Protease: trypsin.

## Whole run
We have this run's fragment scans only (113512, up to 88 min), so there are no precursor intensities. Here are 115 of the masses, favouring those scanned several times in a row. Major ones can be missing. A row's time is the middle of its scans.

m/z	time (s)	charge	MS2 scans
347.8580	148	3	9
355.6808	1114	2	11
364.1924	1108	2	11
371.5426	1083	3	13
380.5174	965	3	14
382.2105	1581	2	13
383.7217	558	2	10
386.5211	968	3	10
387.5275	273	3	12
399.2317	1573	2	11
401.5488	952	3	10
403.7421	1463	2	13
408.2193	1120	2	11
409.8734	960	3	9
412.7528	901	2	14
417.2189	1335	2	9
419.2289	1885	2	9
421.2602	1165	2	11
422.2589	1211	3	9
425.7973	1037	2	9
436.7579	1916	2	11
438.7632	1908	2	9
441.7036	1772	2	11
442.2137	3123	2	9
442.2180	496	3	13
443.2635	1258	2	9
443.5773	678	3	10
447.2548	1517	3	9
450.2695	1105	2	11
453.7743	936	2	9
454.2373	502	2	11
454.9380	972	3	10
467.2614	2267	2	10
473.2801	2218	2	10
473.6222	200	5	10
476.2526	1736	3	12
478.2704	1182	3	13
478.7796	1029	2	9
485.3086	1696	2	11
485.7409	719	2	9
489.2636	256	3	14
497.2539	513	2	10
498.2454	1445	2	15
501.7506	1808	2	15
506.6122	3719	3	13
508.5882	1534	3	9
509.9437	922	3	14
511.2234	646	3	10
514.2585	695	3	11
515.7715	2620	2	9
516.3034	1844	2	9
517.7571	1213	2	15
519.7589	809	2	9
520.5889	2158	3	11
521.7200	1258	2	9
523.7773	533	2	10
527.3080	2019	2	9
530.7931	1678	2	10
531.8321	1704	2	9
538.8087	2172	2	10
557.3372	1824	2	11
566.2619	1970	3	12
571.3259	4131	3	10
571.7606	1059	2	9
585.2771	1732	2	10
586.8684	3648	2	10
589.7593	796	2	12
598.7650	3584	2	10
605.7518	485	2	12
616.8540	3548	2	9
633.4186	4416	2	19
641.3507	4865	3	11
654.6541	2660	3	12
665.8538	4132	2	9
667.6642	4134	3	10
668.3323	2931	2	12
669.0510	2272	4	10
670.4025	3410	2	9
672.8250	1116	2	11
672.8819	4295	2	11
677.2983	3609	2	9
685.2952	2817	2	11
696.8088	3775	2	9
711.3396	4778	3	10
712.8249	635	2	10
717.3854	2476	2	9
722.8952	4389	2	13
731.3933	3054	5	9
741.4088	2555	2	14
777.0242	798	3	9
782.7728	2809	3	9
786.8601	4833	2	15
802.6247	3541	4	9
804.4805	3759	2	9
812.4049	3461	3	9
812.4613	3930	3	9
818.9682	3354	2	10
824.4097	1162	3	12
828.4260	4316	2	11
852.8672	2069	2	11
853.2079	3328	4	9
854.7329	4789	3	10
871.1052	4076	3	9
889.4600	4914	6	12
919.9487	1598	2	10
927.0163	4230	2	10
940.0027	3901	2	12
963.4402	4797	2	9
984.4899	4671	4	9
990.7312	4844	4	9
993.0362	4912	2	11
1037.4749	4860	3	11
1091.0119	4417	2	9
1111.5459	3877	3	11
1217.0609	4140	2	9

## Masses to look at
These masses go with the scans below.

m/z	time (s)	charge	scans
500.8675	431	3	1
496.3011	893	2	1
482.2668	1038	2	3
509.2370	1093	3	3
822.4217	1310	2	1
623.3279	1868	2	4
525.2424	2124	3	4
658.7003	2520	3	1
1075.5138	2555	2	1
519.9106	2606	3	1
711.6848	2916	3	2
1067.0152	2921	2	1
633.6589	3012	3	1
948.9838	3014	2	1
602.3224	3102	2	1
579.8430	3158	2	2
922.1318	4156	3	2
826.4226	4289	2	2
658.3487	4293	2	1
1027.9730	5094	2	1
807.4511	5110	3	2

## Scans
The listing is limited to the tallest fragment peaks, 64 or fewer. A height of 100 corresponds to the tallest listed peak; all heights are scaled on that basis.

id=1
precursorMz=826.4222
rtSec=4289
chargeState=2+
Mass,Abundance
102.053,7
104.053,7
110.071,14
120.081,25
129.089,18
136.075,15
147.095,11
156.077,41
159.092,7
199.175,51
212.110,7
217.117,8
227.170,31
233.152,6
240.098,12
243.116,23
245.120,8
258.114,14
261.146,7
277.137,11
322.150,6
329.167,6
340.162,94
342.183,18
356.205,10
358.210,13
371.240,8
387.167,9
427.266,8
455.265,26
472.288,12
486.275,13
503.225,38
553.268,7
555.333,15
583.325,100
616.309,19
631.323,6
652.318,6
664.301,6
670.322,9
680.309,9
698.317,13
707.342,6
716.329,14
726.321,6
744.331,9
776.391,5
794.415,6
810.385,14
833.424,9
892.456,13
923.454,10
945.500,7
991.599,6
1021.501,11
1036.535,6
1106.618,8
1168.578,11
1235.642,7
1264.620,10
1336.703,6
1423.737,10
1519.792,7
Assigned peaks: 340.162 is y3+, 156.077 is y1+, 503.225 is y4+, 120.081 is Imm-F, 616.309 is y5+, 136.075 is Imm-Y, 110.071 is Imm-H, 892.456 is y7+, 1168.578 is y9+, 1021.501 is y8+, 923.454 is b7+, 553.268 is int. FEYI, 1036.535 is b8+, 322.150 is y3-H2O+
Candidate peptides:
#1 LLEQFEYILYPSH, 0.99

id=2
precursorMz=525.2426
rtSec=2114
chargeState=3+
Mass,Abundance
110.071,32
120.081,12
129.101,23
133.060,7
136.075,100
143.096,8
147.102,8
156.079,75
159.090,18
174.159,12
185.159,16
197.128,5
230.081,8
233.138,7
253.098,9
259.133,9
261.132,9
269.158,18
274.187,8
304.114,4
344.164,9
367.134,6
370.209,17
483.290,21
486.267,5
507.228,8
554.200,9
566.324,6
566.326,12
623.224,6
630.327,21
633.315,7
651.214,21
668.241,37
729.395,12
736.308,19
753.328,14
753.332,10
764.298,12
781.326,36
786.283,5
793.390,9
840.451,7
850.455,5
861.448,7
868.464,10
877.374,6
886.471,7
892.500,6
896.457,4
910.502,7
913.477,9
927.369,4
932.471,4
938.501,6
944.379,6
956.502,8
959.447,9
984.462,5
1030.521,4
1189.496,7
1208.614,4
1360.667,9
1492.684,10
Assigned peaks: 136.075 is Imm-Y, 156.079 is y1+, 668.241 is b5+, 781.326 is b6+, 110.071 is Imm-H, 651.214 is b5-NH3+, 630.327 is y5+, 483.290 is y4+, 269.158 is y2+, 159.090 is Imm-W, 370.209 is y3+, 764.298 is b6-NH3+, 729.395 is y6-CH4SO+, 566.326 is y5-CH4SO+, 753.332 is a6+, 554.200 is b4+, 793.390 is y6+, 944.379 is b7+, 367.134 is int. HDN, 927.369 is b7-NH3+
Candidate peptides:
#1 WDHDNIYM[Oxidation]ITIH, 0.99

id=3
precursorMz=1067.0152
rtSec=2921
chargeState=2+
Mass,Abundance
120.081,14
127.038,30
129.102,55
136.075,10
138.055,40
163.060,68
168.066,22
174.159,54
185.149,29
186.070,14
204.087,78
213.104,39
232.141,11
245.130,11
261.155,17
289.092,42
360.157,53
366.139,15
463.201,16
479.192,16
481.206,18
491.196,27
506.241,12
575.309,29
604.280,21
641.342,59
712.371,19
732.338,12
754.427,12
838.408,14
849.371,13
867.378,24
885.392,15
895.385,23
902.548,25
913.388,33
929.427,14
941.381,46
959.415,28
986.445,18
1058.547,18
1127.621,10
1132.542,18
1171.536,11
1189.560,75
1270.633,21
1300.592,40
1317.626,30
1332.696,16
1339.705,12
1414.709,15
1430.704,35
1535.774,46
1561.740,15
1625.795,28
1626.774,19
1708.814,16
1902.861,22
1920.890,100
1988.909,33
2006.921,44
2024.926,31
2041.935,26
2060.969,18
Assigned peaks: 1920.890 is y19+, 1189.560 is y13+, 129.102 is y1-H2O+, 360.157 is int. PDF, 1300.592 is y14-NH3+, 1430.704 is y15+, 1317.626 is y14+, 575.309 is y7+, 491.196 is int. PDFM, 1902.861 is y19-H2O+, 604.280 is int. PDFML, 712.371 is y8+, 1132.542 is y12+, 1058.547 is b10+, 261.155 is y3+, 1708.814 is y17+, 1561.740 is y16+, 120.081 is Imm-F, 732.338 is int. PDFMLQ, 1171.536 is y13-H2O+
Candidate peptides:
#1 VIPDFMLQGGDFTHGTGVGGK, 0.90

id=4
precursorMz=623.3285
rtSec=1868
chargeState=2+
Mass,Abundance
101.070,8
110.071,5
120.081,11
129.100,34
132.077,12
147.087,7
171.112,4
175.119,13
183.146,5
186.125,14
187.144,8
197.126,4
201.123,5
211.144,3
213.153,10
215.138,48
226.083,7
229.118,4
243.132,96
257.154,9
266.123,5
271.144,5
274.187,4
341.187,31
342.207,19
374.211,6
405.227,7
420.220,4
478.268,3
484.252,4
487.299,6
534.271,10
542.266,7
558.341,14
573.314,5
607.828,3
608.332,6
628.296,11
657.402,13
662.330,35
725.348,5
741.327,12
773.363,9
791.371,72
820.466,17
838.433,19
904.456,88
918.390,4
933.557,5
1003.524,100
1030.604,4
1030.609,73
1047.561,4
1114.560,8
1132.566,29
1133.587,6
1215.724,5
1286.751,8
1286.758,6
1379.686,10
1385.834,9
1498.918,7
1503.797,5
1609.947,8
Assigned peaks: 1003.524 is y8+, 243.132 is b2+, 904.456 is y7+, 791.371 is y6+, 215.138 is a2+, 662.330 is y5+, 1132.566 is y9+, 175.119 is y1+, 534.271 is y4+, 773.363 is y6-H2O+, 101.070 is Imm-Q, 1114.560 is y9-H2O+, 405.227 is y3+, 201.123 is int. EV-CO, 229.118 is int. EV, 274.187 is y2+
Candidate peptides:
#1 IEVLEQEMVR, 0.99

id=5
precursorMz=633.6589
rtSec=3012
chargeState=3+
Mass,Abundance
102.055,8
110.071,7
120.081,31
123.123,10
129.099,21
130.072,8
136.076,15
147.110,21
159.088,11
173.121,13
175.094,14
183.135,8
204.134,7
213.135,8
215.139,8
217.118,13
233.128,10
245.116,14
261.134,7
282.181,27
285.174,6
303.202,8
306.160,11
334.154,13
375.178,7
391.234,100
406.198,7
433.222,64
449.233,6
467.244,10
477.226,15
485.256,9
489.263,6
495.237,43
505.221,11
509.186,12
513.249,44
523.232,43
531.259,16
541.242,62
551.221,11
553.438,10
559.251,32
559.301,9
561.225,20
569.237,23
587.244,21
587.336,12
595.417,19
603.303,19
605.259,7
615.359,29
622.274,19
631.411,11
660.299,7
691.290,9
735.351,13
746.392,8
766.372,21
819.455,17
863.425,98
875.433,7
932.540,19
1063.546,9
Assigned peaks: 863.425 is y8+, 147.110 is y1+, 766.372 is y7+, 561.225 is int. PYNAD, 603.303 is y6+, 622.274 is b5+, 136.076 is Imm-Y, 735.351 is b6+, 509.186 is int. SEYE, 1063.546 is y10+, 102.055 is Imm-E, 303.202 is y3+, 406.198 is int. YEI, 204.134 is y2+, 375.178 is y7-NH3++, 660.299 is int. PYNADV, 489.263 is y5+
Candidate peptides:
#1 ISEYEIVSLPYNADVGK isolated at M+2, 0.99

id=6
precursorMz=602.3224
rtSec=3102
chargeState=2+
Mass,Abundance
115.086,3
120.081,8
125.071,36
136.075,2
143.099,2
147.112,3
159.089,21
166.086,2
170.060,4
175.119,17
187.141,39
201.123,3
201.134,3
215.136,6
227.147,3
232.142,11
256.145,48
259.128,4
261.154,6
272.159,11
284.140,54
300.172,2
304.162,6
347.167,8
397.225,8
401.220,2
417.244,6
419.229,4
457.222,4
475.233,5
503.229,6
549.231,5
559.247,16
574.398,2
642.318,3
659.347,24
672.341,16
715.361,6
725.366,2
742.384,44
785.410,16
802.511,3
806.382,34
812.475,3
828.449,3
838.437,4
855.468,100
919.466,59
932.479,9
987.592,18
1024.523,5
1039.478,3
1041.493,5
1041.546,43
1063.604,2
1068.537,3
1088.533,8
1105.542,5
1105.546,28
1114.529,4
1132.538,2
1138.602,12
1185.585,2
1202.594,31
Assigned peaks: 175.119 is y1+, 559.247 is y5+, 672.341 is y6+, 785.410 is y7+, 272.159 is b3+, 232.142 is y2+, 932.479 is y8+, 120.081 is Imm-F, 347.167 is y3+, 419.229 is b4+, 401.220 is b4-H2O+
Candidate peptides:
#1 SALFILPDDGR, 0.85
#2 none of these, 0.15

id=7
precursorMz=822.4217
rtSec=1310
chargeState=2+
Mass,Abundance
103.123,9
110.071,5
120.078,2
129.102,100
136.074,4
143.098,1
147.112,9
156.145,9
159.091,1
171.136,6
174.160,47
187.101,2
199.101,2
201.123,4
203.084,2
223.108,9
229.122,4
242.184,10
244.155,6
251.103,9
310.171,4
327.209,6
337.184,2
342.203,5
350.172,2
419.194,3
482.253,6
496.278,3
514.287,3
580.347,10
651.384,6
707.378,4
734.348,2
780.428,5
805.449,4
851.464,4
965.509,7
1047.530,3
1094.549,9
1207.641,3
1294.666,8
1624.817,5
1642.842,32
Assigned peaks: 129.102 is y1-H2O+, 580.347 is y6+, 147.112 is y1+, 1094.549 is y11+, 251.103 is b2+, 223.108 is a2+, 1294.666 is y13+, 965.509 is y10+, 651.384 is y7+, 780.428 is y8+, 851.464 is y9+, 136.074 is Imm-Y, 1207.641 is y12+, 419.194 is b4-H2O+, 350.172 is b3+
Candidate peptides:
#1 SYVSLENAEAPAPAPK, 0.90

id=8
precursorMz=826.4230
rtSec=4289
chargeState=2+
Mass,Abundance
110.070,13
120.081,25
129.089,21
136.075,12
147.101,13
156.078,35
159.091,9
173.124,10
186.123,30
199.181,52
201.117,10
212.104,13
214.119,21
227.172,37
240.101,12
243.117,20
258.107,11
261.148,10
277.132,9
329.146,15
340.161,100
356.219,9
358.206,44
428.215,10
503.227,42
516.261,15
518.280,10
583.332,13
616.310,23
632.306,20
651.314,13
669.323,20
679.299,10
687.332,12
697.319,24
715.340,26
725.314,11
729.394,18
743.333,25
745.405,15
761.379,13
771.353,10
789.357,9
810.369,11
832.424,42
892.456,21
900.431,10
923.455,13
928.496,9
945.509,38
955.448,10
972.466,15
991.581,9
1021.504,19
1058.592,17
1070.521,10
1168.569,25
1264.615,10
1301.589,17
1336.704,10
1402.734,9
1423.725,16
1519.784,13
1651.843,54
Same precursor as scan 1 and at about the same time. Shared peaks include that scan's b7+, y1+, y3+, y4+, y5+, y7+, y8+ and y9+.
Assigned peaks: 340.161 is y3+, 1651.843 is p+, 199.181 is a2+, 503.227 is y4+, 227.172 is b2+, 156.078 is y1+, 120.081 is Imm-F, 1168.569 is y9+, 616.310 is y5+, 892.456 is y7+, 1021.504 is y8+, 729.394 is y6+, 761.379 is y12-NH3++, 110.070 is Imm-H, 923.455 is b7+, 136.075 is Imm-Y, 356.219 is b3+
Candidate peptides:
#1 LLEQFEYILYPSH, 0.99

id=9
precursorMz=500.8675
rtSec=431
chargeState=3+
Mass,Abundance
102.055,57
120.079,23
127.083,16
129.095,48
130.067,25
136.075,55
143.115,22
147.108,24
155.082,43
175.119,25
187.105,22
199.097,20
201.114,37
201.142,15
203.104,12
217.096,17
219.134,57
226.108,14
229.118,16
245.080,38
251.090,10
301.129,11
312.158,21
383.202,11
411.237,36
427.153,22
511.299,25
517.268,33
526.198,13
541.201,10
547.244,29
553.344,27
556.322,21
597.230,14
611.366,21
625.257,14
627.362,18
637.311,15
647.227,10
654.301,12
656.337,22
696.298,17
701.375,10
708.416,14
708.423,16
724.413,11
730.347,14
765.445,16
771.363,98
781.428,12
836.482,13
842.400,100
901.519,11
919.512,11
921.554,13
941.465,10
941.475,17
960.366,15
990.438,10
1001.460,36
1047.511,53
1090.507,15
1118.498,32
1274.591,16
Assigned peaks: 102.055 is Imm-E, 120.079 is Imm-F, 654.301 is y5+
Candidate peptides:
#1 NETEDEEFDHVH, 0.55
#2 none of these, 0.45

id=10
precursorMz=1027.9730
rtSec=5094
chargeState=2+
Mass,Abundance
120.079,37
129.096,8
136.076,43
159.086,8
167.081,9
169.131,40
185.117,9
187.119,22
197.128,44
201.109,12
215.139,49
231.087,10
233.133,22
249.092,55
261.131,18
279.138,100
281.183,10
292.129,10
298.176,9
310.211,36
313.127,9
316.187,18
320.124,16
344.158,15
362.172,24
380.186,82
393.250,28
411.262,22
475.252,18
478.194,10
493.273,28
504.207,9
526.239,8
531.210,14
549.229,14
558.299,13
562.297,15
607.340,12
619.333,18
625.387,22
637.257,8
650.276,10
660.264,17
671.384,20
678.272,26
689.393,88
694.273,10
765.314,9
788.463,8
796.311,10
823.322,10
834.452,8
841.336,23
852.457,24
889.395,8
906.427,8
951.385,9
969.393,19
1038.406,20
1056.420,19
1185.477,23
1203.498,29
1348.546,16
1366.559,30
Assigned peaks: 279.138 is y2+, 689.393 is y6+, 380.186 is y3+, 249.092 is int. TM[Oxidation], 215.139 is y2-CH4SO+, 197.128 is int. PV, 136.076 is Imm-Y, 120.079 is Imm-F, 310.211 is int. PVL, 1366.559 is b12+, 1203.498 is b11+, 493.273 is y4+, 678.272 is b7+, 362.172 is y3-H2O+, 852.457 is y7+, 1185.477 is b11-H2O+, 841.336 is b8+, 411.262 is int. PVLT, 1038.406 is b10-H2O+, 671.384 is y6-H2O+, 969.393 is b9+, 1056.420 is b10+, 475.252 is y4-H2O+, 316.187 is y3-CH4SO+, 660.264 is b7-H2O+, 320.124 is b3+, 1348.546 is b12-H2O+, 549.229 is b6+, 558.299 is int. PVLTM[Oxidation], 650.276 is a7+, 823.322 is b8-H2O+, 478.194 is b5+, 292.129 is a3+, 951.385 is b9-H2O+, 834.452 is y7-H2O+
Candidate peptides:
#1 FGDSAAEYQSFYPVLTM[Oxidation]L, 0.99

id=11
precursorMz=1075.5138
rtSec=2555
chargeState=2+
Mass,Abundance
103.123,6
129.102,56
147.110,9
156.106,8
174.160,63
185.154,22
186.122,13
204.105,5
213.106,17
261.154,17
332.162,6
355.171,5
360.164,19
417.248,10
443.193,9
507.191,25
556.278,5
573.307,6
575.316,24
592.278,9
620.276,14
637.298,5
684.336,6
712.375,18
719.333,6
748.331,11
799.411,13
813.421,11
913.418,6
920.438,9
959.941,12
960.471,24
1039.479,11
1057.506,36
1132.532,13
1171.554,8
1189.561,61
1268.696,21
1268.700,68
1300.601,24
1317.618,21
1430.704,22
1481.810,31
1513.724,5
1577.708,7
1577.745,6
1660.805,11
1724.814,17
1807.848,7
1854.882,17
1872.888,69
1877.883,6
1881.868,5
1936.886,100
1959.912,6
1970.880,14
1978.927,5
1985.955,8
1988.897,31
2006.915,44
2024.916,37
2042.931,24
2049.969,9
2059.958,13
Assigned peaks: 1936.886 is y19+, 1872.888 is y19-CH4SO+, 1189.561 is b11+, 129.102 is y1-H2O+, 1057.506 is b10-NH3+, 507.191 is int. PDFM[Oxidation], 960.471 is b8+, 1300.601 is y14-NH3+, 575.316 is y7+, 1430.704 is y15+, 1317.618 is y14+, 712.375 is y8+, 1724.814 is y17+, 261.154 is y3+, 620.276 is int. PDFM[Oxidation]L, 186.122 is y2-H2O+, 1132.532 is y12+, 959.941 is y19-H2O++, 748.331 is int. PDFM[Oxidation]LQ, 813.421 is y9+, 1660.805 is y17-CH4SO+, 417.248 is y5+, 920.438 is y18++, 2049.969 is y20+, 1171.554 is b11-H2O+, 719.333 is b6+, 1577.745 is y16+
Candidate peptides:
#1 VIPDFM[Oxidation]LQGGDFTHGTGVGGK isolated at M+1, 0.90

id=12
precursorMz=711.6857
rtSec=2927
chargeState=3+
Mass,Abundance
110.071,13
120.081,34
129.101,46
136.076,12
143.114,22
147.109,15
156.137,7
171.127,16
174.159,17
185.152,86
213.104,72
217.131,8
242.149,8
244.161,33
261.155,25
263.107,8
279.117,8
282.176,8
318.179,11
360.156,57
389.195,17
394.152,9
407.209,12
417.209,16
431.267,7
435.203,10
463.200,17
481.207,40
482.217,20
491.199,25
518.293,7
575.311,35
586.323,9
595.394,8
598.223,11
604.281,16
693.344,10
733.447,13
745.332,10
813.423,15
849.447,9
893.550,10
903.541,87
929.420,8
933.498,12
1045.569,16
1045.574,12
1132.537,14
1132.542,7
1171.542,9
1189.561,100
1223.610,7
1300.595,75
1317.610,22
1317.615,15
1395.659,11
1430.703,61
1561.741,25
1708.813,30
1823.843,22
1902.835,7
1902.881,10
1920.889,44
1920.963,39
Same neutral mass as scan 3, in a different charge state and at about the same time. Recurring here: that scan's y7+, y12+, y13+, y14+, y15+, y16+, y17+ and y19+.
Assigned peaks: 1189.561 is y13+, 1300.595 is y14-NH3+, 1430.703 is y15+, 360.156 is int. PDF, 129.101 is y1-H2O+, 1920.889 is y19+, 575.311 is y7+, 120.081 is Imm-F, 1708.813 is y17+, 491.199 is int. PDFM, 1561.741 is y16+, 261.155 is y3+, 1823.843 is y18+, 604.281 is int. PDFML, 1317.615 is y14+, 813.423 is y9+, 1132.537 is y12+, 110.071 is Imm-H, 407.209 is y9++, 1902.881 is y19-H2O+, 1171.542 is y13-H2O+, 518.293 is y6+
Candidate peptides:
#1 VIPDFMLQGGDFTHGTGVGGK, 0.99

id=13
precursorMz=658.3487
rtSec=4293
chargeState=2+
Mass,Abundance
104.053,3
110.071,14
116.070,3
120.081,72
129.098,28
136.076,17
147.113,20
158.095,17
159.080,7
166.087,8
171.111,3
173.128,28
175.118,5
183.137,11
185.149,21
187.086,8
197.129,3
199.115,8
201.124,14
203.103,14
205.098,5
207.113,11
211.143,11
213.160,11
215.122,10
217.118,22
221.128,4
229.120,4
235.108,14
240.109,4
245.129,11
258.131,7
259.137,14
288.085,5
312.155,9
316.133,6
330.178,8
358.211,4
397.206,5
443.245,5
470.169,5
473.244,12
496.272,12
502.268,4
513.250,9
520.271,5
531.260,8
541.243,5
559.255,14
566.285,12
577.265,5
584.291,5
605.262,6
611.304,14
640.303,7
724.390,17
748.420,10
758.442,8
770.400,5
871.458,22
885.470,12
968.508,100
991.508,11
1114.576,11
Assigned peaks: 968.508 is y8+, 120.081 is Imm-F, 871.458 is y7+, 147.113 is y1+, 724.390 is y6+, 136.076 is Imm-Y, 611.304 is y5+, 235.108 is b2+, 496.272 is y4+, 207.113 is a2+, 330.178 is b3-H2O+, 397.206 is y3+, 358.211 is int. LPF
Candidate peptides:
#1 FSLPFLDVSYK, 0.99

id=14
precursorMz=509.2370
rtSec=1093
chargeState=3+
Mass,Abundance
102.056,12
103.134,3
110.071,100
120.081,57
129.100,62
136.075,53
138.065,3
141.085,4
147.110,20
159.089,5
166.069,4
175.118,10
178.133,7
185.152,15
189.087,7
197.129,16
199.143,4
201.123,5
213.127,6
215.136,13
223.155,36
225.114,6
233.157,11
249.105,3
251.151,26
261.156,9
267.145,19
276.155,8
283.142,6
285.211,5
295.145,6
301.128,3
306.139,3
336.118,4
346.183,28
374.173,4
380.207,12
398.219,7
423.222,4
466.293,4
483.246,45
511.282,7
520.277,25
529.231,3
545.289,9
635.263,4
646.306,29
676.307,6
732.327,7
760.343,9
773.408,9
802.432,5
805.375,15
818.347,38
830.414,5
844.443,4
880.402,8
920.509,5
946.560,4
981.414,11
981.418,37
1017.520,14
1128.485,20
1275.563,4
Assigned peaks: 110.071 is Imm-H, 120.081 is Imm-F, 136.075 is Imm-Y, 483.246 is y4+, 818.347 is y7+, 981.418 is y8+, 223.155 is a2+, 646.306 is y5+, 346.183 is y3+, 251.151 is b2+, 1128.485 is y9+, 380.207 is b3-H2O+, 175.118 is y1+, 545.289 is b4+, 880.402 is b7+, 398.219 is b3+, 295.145 is int. FF, 676.307 is b11++, 1275.563 is y10+, 336.118 is int. YGD, 301.128 is int. YH
Candidate peptides:
#1 HLFFYGDYHGNR, 0.99

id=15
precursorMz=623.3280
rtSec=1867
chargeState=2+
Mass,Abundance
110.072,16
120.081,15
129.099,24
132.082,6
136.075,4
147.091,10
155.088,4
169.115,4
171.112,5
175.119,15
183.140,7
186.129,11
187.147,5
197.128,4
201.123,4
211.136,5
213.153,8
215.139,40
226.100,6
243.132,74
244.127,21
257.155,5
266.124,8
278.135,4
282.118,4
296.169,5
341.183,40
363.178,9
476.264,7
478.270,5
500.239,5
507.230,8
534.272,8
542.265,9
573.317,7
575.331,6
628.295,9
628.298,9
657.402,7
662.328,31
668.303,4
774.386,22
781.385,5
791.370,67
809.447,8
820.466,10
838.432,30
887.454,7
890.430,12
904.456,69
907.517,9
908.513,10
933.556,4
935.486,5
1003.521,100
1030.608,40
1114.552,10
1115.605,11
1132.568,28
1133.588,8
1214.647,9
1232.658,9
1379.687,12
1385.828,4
Same precursor as scan 4 and at about the same time. The peaks in common include scan 4's b2+, y1+, y4+, y5+, y6+, y7+, y8+ and y9+.
Assigned peaks: 1003.521 is y8+, 243.132 is b2+, 904.456 is y7+, 791.370 is y6+, 215.139 is a2+, 662.328 is y5+, 1132.568 is y9+, 175.119 is y1+, 1114.552 is y9-H2O+, 534.272 is y4+
Candidate peptides:
#1 IEVLEQEMVR, 0.99

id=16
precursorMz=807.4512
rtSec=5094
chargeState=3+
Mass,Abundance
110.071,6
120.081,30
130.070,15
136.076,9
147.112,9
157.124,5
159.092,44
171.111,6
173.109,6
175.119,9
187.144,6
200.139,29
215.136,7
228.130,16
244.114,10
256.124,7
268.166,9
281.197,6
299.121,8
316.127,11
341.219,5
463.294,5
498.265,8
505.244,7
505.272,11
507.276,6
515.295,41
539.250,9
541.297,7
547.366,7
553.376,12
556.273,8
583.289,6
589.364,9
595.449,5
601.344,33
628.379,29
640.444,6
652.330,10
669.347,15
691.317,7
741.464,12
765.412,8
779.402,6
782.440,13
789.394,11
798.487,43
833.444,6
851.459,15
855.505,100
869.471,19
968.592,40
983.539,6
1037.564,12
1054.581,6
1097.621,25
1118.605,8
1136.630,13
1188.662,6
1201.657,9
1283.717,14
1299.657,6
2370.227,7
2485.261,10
Assigned peaks: 855.505 is y9+, 159.092 is Imm-W, 798.487 is y8+, 515.295 is y5+, 968.592 is y10+, 628.379 is y6+, 1097.621 is y11+, 869.471 is b8+, 669.347 is b6+, 851.459 is b8-H2O+, 1283.717 is y12+, 1136.630 is b11+, 782.440 is b7+, 741.464 is y7+, 1037.564 is b10+, 316.127 is int. WE, 652.330 is b6-NH3+, 268.166 is int. PAV, 175.119 is y1+, 539.250 is b5-NH3+, 1118.605 is b11-H2O+, 765.412 is b7-NH3+, 498.265 is y5-NH3+, 556.273 is b5+, 583.289 is int. PAVWE, 341.219 is int. LGGI
Candidate peptides:
#1 QINEALLSPAVWELGGIIPAATR isolated at M+1, 0.99

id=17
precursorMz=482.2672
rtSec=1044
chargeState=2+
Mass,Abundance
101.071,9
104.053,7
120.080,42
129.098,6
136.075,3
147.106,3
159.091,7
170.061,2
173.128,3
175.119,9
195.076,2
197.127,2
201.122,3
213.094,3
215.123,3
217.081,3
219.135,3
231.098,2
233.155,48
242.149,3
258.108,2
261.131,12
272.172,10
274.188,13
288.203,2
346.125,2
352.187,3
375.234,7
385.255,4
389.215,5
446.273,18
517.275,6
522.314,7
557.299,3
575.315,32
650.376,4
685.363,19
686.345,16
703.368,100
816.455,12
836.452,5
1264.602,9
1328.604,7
Assigned peaks: 703.368 is y6+, 120.080 is Imm-F, 575.315 is y5+, 685.363 is y6-H2O+, 446.273 is y4+, 686.345 is y6-NH3+, 816.455 is y7+, 175.119 is y1+, 101.071 is Imm-Q, 375.234 is y3+, 389.215 is b3+, 173.128 is int. SL-CO, 352.187 is y6++, 242.149 is int. LQ, 201.122 is int. SL, 557.299 is y5-H2O+, 215.123 is y4-NH3++, 288.203 is y2+, 258.108 is int. QE
Candidate peptides:
#1 FLQEASLR, 0.99

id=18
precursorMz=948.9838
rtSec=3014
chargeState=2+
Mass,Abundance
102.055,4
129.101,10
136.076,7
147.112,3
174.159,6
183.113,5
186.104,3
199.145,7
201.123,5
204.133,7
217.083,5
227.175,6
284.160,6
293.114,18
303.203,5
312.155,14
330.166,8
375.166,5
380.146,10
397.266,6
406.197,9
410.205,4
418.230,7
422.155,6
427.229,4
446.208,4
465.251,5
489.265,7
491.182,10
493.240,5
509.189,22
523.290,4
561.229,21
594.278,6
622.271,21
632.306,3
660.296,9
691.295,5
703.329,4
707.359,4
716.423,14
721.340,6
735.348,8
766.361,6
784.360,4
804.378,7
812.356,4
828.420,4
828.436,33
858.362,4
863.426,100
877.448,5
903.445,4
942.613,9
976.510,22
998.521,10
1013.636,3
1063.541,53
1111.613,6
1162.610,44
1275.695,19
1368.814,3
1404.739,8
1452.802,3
Assigned peaks: 863.426 is y8+, 1063.541 is y10+, 1162.610 is y11+, 976.510 is y9+, 509.189 is int. SEYE, 622.271 is b5+, 561.229 is int. PYNAD, 1275.695 is y12+, 293.114 is int. EY, 312.155 is b3-H2O+, 129.101 is y1-H2O+, 380.146 is int. SEY, 660.296 is int. PYNADV, 406.197 is int. YEI, 1404.739 is y13+, 330.166 is b3+, 204.133 is y2+, 136.076 is Imm-Y, 489.265 is y5+, 418.230 is y4+, 594.278 is a5+, 422.155 is int. EYE, 217.083 is int. SE, 303.203 is y3+, 375.166 is int. PYN, 201.123 is b2+, 183.113 is b2-H2O+, 102.055 is Imm-E, 903.445 is b8-H2O+, 147.112 is y1+
Candidate peptides:
#1 ISEYEIVSLPYNADVGK, 0.99

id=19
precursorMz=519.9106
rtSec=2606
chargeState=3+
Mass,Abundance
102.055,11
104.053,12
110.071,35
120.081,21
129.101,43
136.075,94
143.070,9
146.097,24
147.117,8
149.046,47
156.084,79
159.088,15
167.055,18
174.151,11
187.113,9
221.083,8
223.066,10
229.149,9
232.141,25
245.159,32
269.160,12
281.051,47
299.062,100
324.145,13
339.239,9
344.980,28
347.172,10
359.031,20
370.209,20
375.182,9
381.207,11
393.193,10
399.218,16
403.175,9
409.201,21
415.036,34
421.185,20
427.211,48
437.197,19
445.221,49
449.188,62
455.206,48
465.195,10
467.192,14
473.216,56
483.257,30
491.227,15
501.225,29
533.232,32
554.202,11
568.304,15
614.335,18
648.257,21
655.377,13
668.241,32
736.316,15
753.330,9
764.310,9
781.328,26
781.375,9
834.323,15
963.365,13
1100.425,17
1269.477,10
Compared with scan 2, this peptide measures about 16.00 Da lighter. The peaks in common include scan 2's b4+, b5+, b6+, y2+ and y3+. Moved by the same mass: scan 2's y5+ to 614.335.
Assigned peaks: 136.075 is Imm-Y, 110.071 is Imm-H, 668.241 is b5+, 781.328 is b6+, 370.209 is y3+, 614.335 is y5+, 104.053 is Imm-M, 269.160 is y2+, 554.202 is b4+, 753.330 is a6+, 764.310 is b6-NH3+
Candidate peptides:
#1 WDHDNIYMITIH, 0.90

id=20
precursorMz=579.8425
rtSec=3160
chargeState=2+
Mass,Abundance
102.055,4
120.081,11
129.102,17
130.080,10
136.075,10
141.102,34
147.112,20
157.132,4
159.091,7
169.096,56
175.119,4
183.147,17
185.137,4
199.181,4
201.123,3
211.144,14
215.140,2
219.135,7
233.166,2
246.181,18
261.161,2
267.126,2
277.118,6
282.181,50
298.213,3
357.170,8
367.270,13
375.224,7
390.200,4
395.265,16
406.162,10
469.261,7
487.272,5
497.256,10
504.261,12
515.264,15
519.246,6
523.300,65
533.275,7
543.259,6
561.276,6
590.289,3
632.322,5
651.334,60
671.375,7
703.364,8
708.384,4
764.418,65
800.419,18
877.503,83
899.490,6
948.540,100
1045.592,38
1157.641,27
Assigned peaks: 948.540 is y8+, 877.503 is y7+, 764.418 is y6+, 523.300 is y9++, 651.334 is y5+, 169.096 is int. PA, 282.181 is b3+, 1045.592 is y9+, 141.102 is int. PA-CO, 147.112 is y1+, 246.181 is y2+, 183.147 is a2+, 129.102 is y1-H2O+, 395.265 is b4+, 211.144 is b2+, 367.270 is a4+, 504.261 is y4+, 120.081 is Imm-F, 406.162 is int. FEE, 375.224 is y3+, 671.375 is int. PALIFE, 519.246 is int. IFEE, 277.118 is int. FE, 102.055 is Imm-E, 390.200 is int. IFE, 298.213 is int. ALI, 261.161 is int. IF, 233.166 is int. IF-CO
Candidate peptides:
#1 IPALIFEEVK, 0.99

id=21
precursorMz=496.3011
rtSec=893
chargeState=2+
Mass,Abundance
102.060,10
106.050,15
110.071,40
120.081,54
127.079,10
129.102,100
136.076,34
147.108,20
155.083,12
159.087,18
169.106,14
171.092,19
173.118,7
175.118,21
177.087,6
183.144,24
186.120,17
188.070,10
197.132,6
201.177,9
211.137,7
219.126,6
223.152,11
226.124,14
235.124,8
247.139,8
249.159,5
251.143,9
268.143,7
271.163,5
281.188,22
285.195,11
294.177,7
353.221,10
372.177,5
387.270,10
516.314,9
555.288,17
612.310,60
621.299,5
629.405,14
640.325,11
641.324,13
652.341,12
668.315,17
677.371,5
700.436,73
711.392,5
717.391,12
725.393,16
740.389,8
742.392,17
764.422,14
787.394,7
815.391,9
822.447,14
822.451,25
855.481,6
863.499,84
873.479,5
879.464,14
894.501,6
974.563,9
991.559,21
Assigned peaks: 863.499 is y7+, 700.436 is y6+, 136.076 is Imm-Y, 175.118 is y1+, 629.405 is y5+, 387.270 is y3+, 516.314 is y4+
Candidate peptides:
#1 KYALEVIR, 0.99

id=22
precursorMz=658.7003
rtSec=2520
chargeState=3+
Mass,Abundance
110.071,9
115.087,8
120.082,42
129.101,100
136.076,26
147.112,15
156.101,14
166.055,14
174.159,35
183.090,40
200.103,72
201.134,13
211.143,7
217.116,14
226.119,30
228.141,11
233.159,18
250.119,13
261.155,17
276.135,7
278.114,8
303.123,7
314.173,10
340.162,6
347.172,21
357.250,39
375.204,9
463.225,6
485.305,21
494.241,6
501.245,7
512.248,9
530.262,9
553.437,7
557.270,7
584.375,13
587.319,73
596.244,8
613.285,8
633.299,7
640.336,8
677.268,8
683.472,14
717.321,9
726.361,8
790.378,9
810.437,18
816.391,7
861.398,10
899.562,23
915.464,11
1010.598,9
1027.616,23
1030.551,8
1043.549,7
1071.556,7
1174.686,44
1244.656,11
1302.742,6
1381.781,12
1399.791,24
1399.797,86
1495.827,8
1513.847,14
Assigned peaks: -
Candidate peptides: unidentified

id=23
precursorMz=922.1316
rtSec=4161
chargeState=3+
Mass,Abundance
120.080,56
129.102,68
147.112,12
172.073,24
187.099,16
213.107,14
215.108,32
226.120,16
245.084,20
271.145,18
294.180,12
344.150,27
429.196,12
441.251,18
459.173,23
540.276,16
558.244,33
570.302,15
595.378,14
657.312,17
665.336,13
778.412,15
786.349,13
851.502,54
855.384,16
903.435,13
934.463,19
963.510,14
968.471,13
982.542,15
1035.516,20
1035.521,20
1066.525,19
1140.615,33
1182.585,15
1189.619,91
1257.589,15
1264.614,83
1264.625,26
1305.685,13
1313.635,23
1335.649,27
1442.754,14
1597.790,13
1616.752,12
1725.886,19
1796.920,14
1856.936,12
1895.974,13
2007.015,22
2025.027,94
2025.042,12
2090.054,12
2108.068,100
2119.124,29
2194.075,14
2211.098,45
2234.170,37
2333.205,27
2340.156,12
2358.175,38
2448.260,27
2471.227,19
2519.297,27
Assigned peaks: 2108.068 is y19+, 1264.614 is b12-NH3+, 129.102 is y1-H2O+, 120.080 is Imm-F, 851.502 is y7+, 1140.615 is y10+, 558.244 is b5+, 459.173 is int. DVDE, 2471.227 is b23+, 1725.886 is y15+, 441.251 is y3+, 657.312 is b6+, 982.542 is y8+, 1796.920 is y16+, 1895.974 is y17+, 968.471 is b9+, 1597.790 is y14+, 294.180 is y2+, 429.196 is b4+, 147.112 is y1+, 2090.054 is y19-H2O+
Candidate peptides:
#1 VDVDEVPDVAKNN[Deamidated]DISAMPTLVFFK, 0.50
#2 VDVDEVPDVAKN[Deamidated]NDISAMPTLVFFK, 0.45
Too few site-determining ions to place the modification firmly.

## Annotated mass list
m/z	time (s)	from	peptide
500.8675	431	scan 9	NETEDEEFDHVH (uncertain)
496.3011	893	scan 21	KYALEVIR
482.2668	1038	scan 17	FLQEASLR
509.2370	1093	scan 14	HLFFYGDYHGNR
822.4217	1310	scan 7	SYVSLENAEAPAPAPK
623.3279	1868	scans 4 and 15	IEVLEQEMVR
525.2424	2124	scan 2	WDHDNIYM[Oxidation]ITIH
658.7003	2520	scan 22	unlabelled
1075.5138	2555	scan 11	VIPDFM[Oxidation]LQGGDFTHGTGVGGK isolated at M+1
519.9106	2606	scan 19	WDHDNIYMITIH
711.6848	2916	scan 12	VIPDFMLQGGDFTHGTGVGGK
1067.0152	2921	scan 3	VIPDFMLQGGDFTHGTGVGGK
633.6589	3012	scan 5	ISEYEIVSLPYNADVGK isolated at M+2
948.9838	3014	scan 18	ISEYEIVSLPYNADVGK
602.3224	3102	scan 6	SALFILPDDGR
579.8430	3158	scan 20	IPALIFEEVK
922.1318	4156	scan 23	VDVDEVPDVAKNN[Deamidated]DISAMPTLVFFK (site uncertain)
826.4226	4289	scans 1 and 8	LLEQFEYILYPSH
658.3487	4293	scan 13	FSLPFLDVSYK
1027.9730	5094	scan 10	FGDSAAEYQSFYPVLTM[Oxidation]L
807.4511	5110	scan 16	QINEALLSPAVWELGGIIPAATR isolated at M+1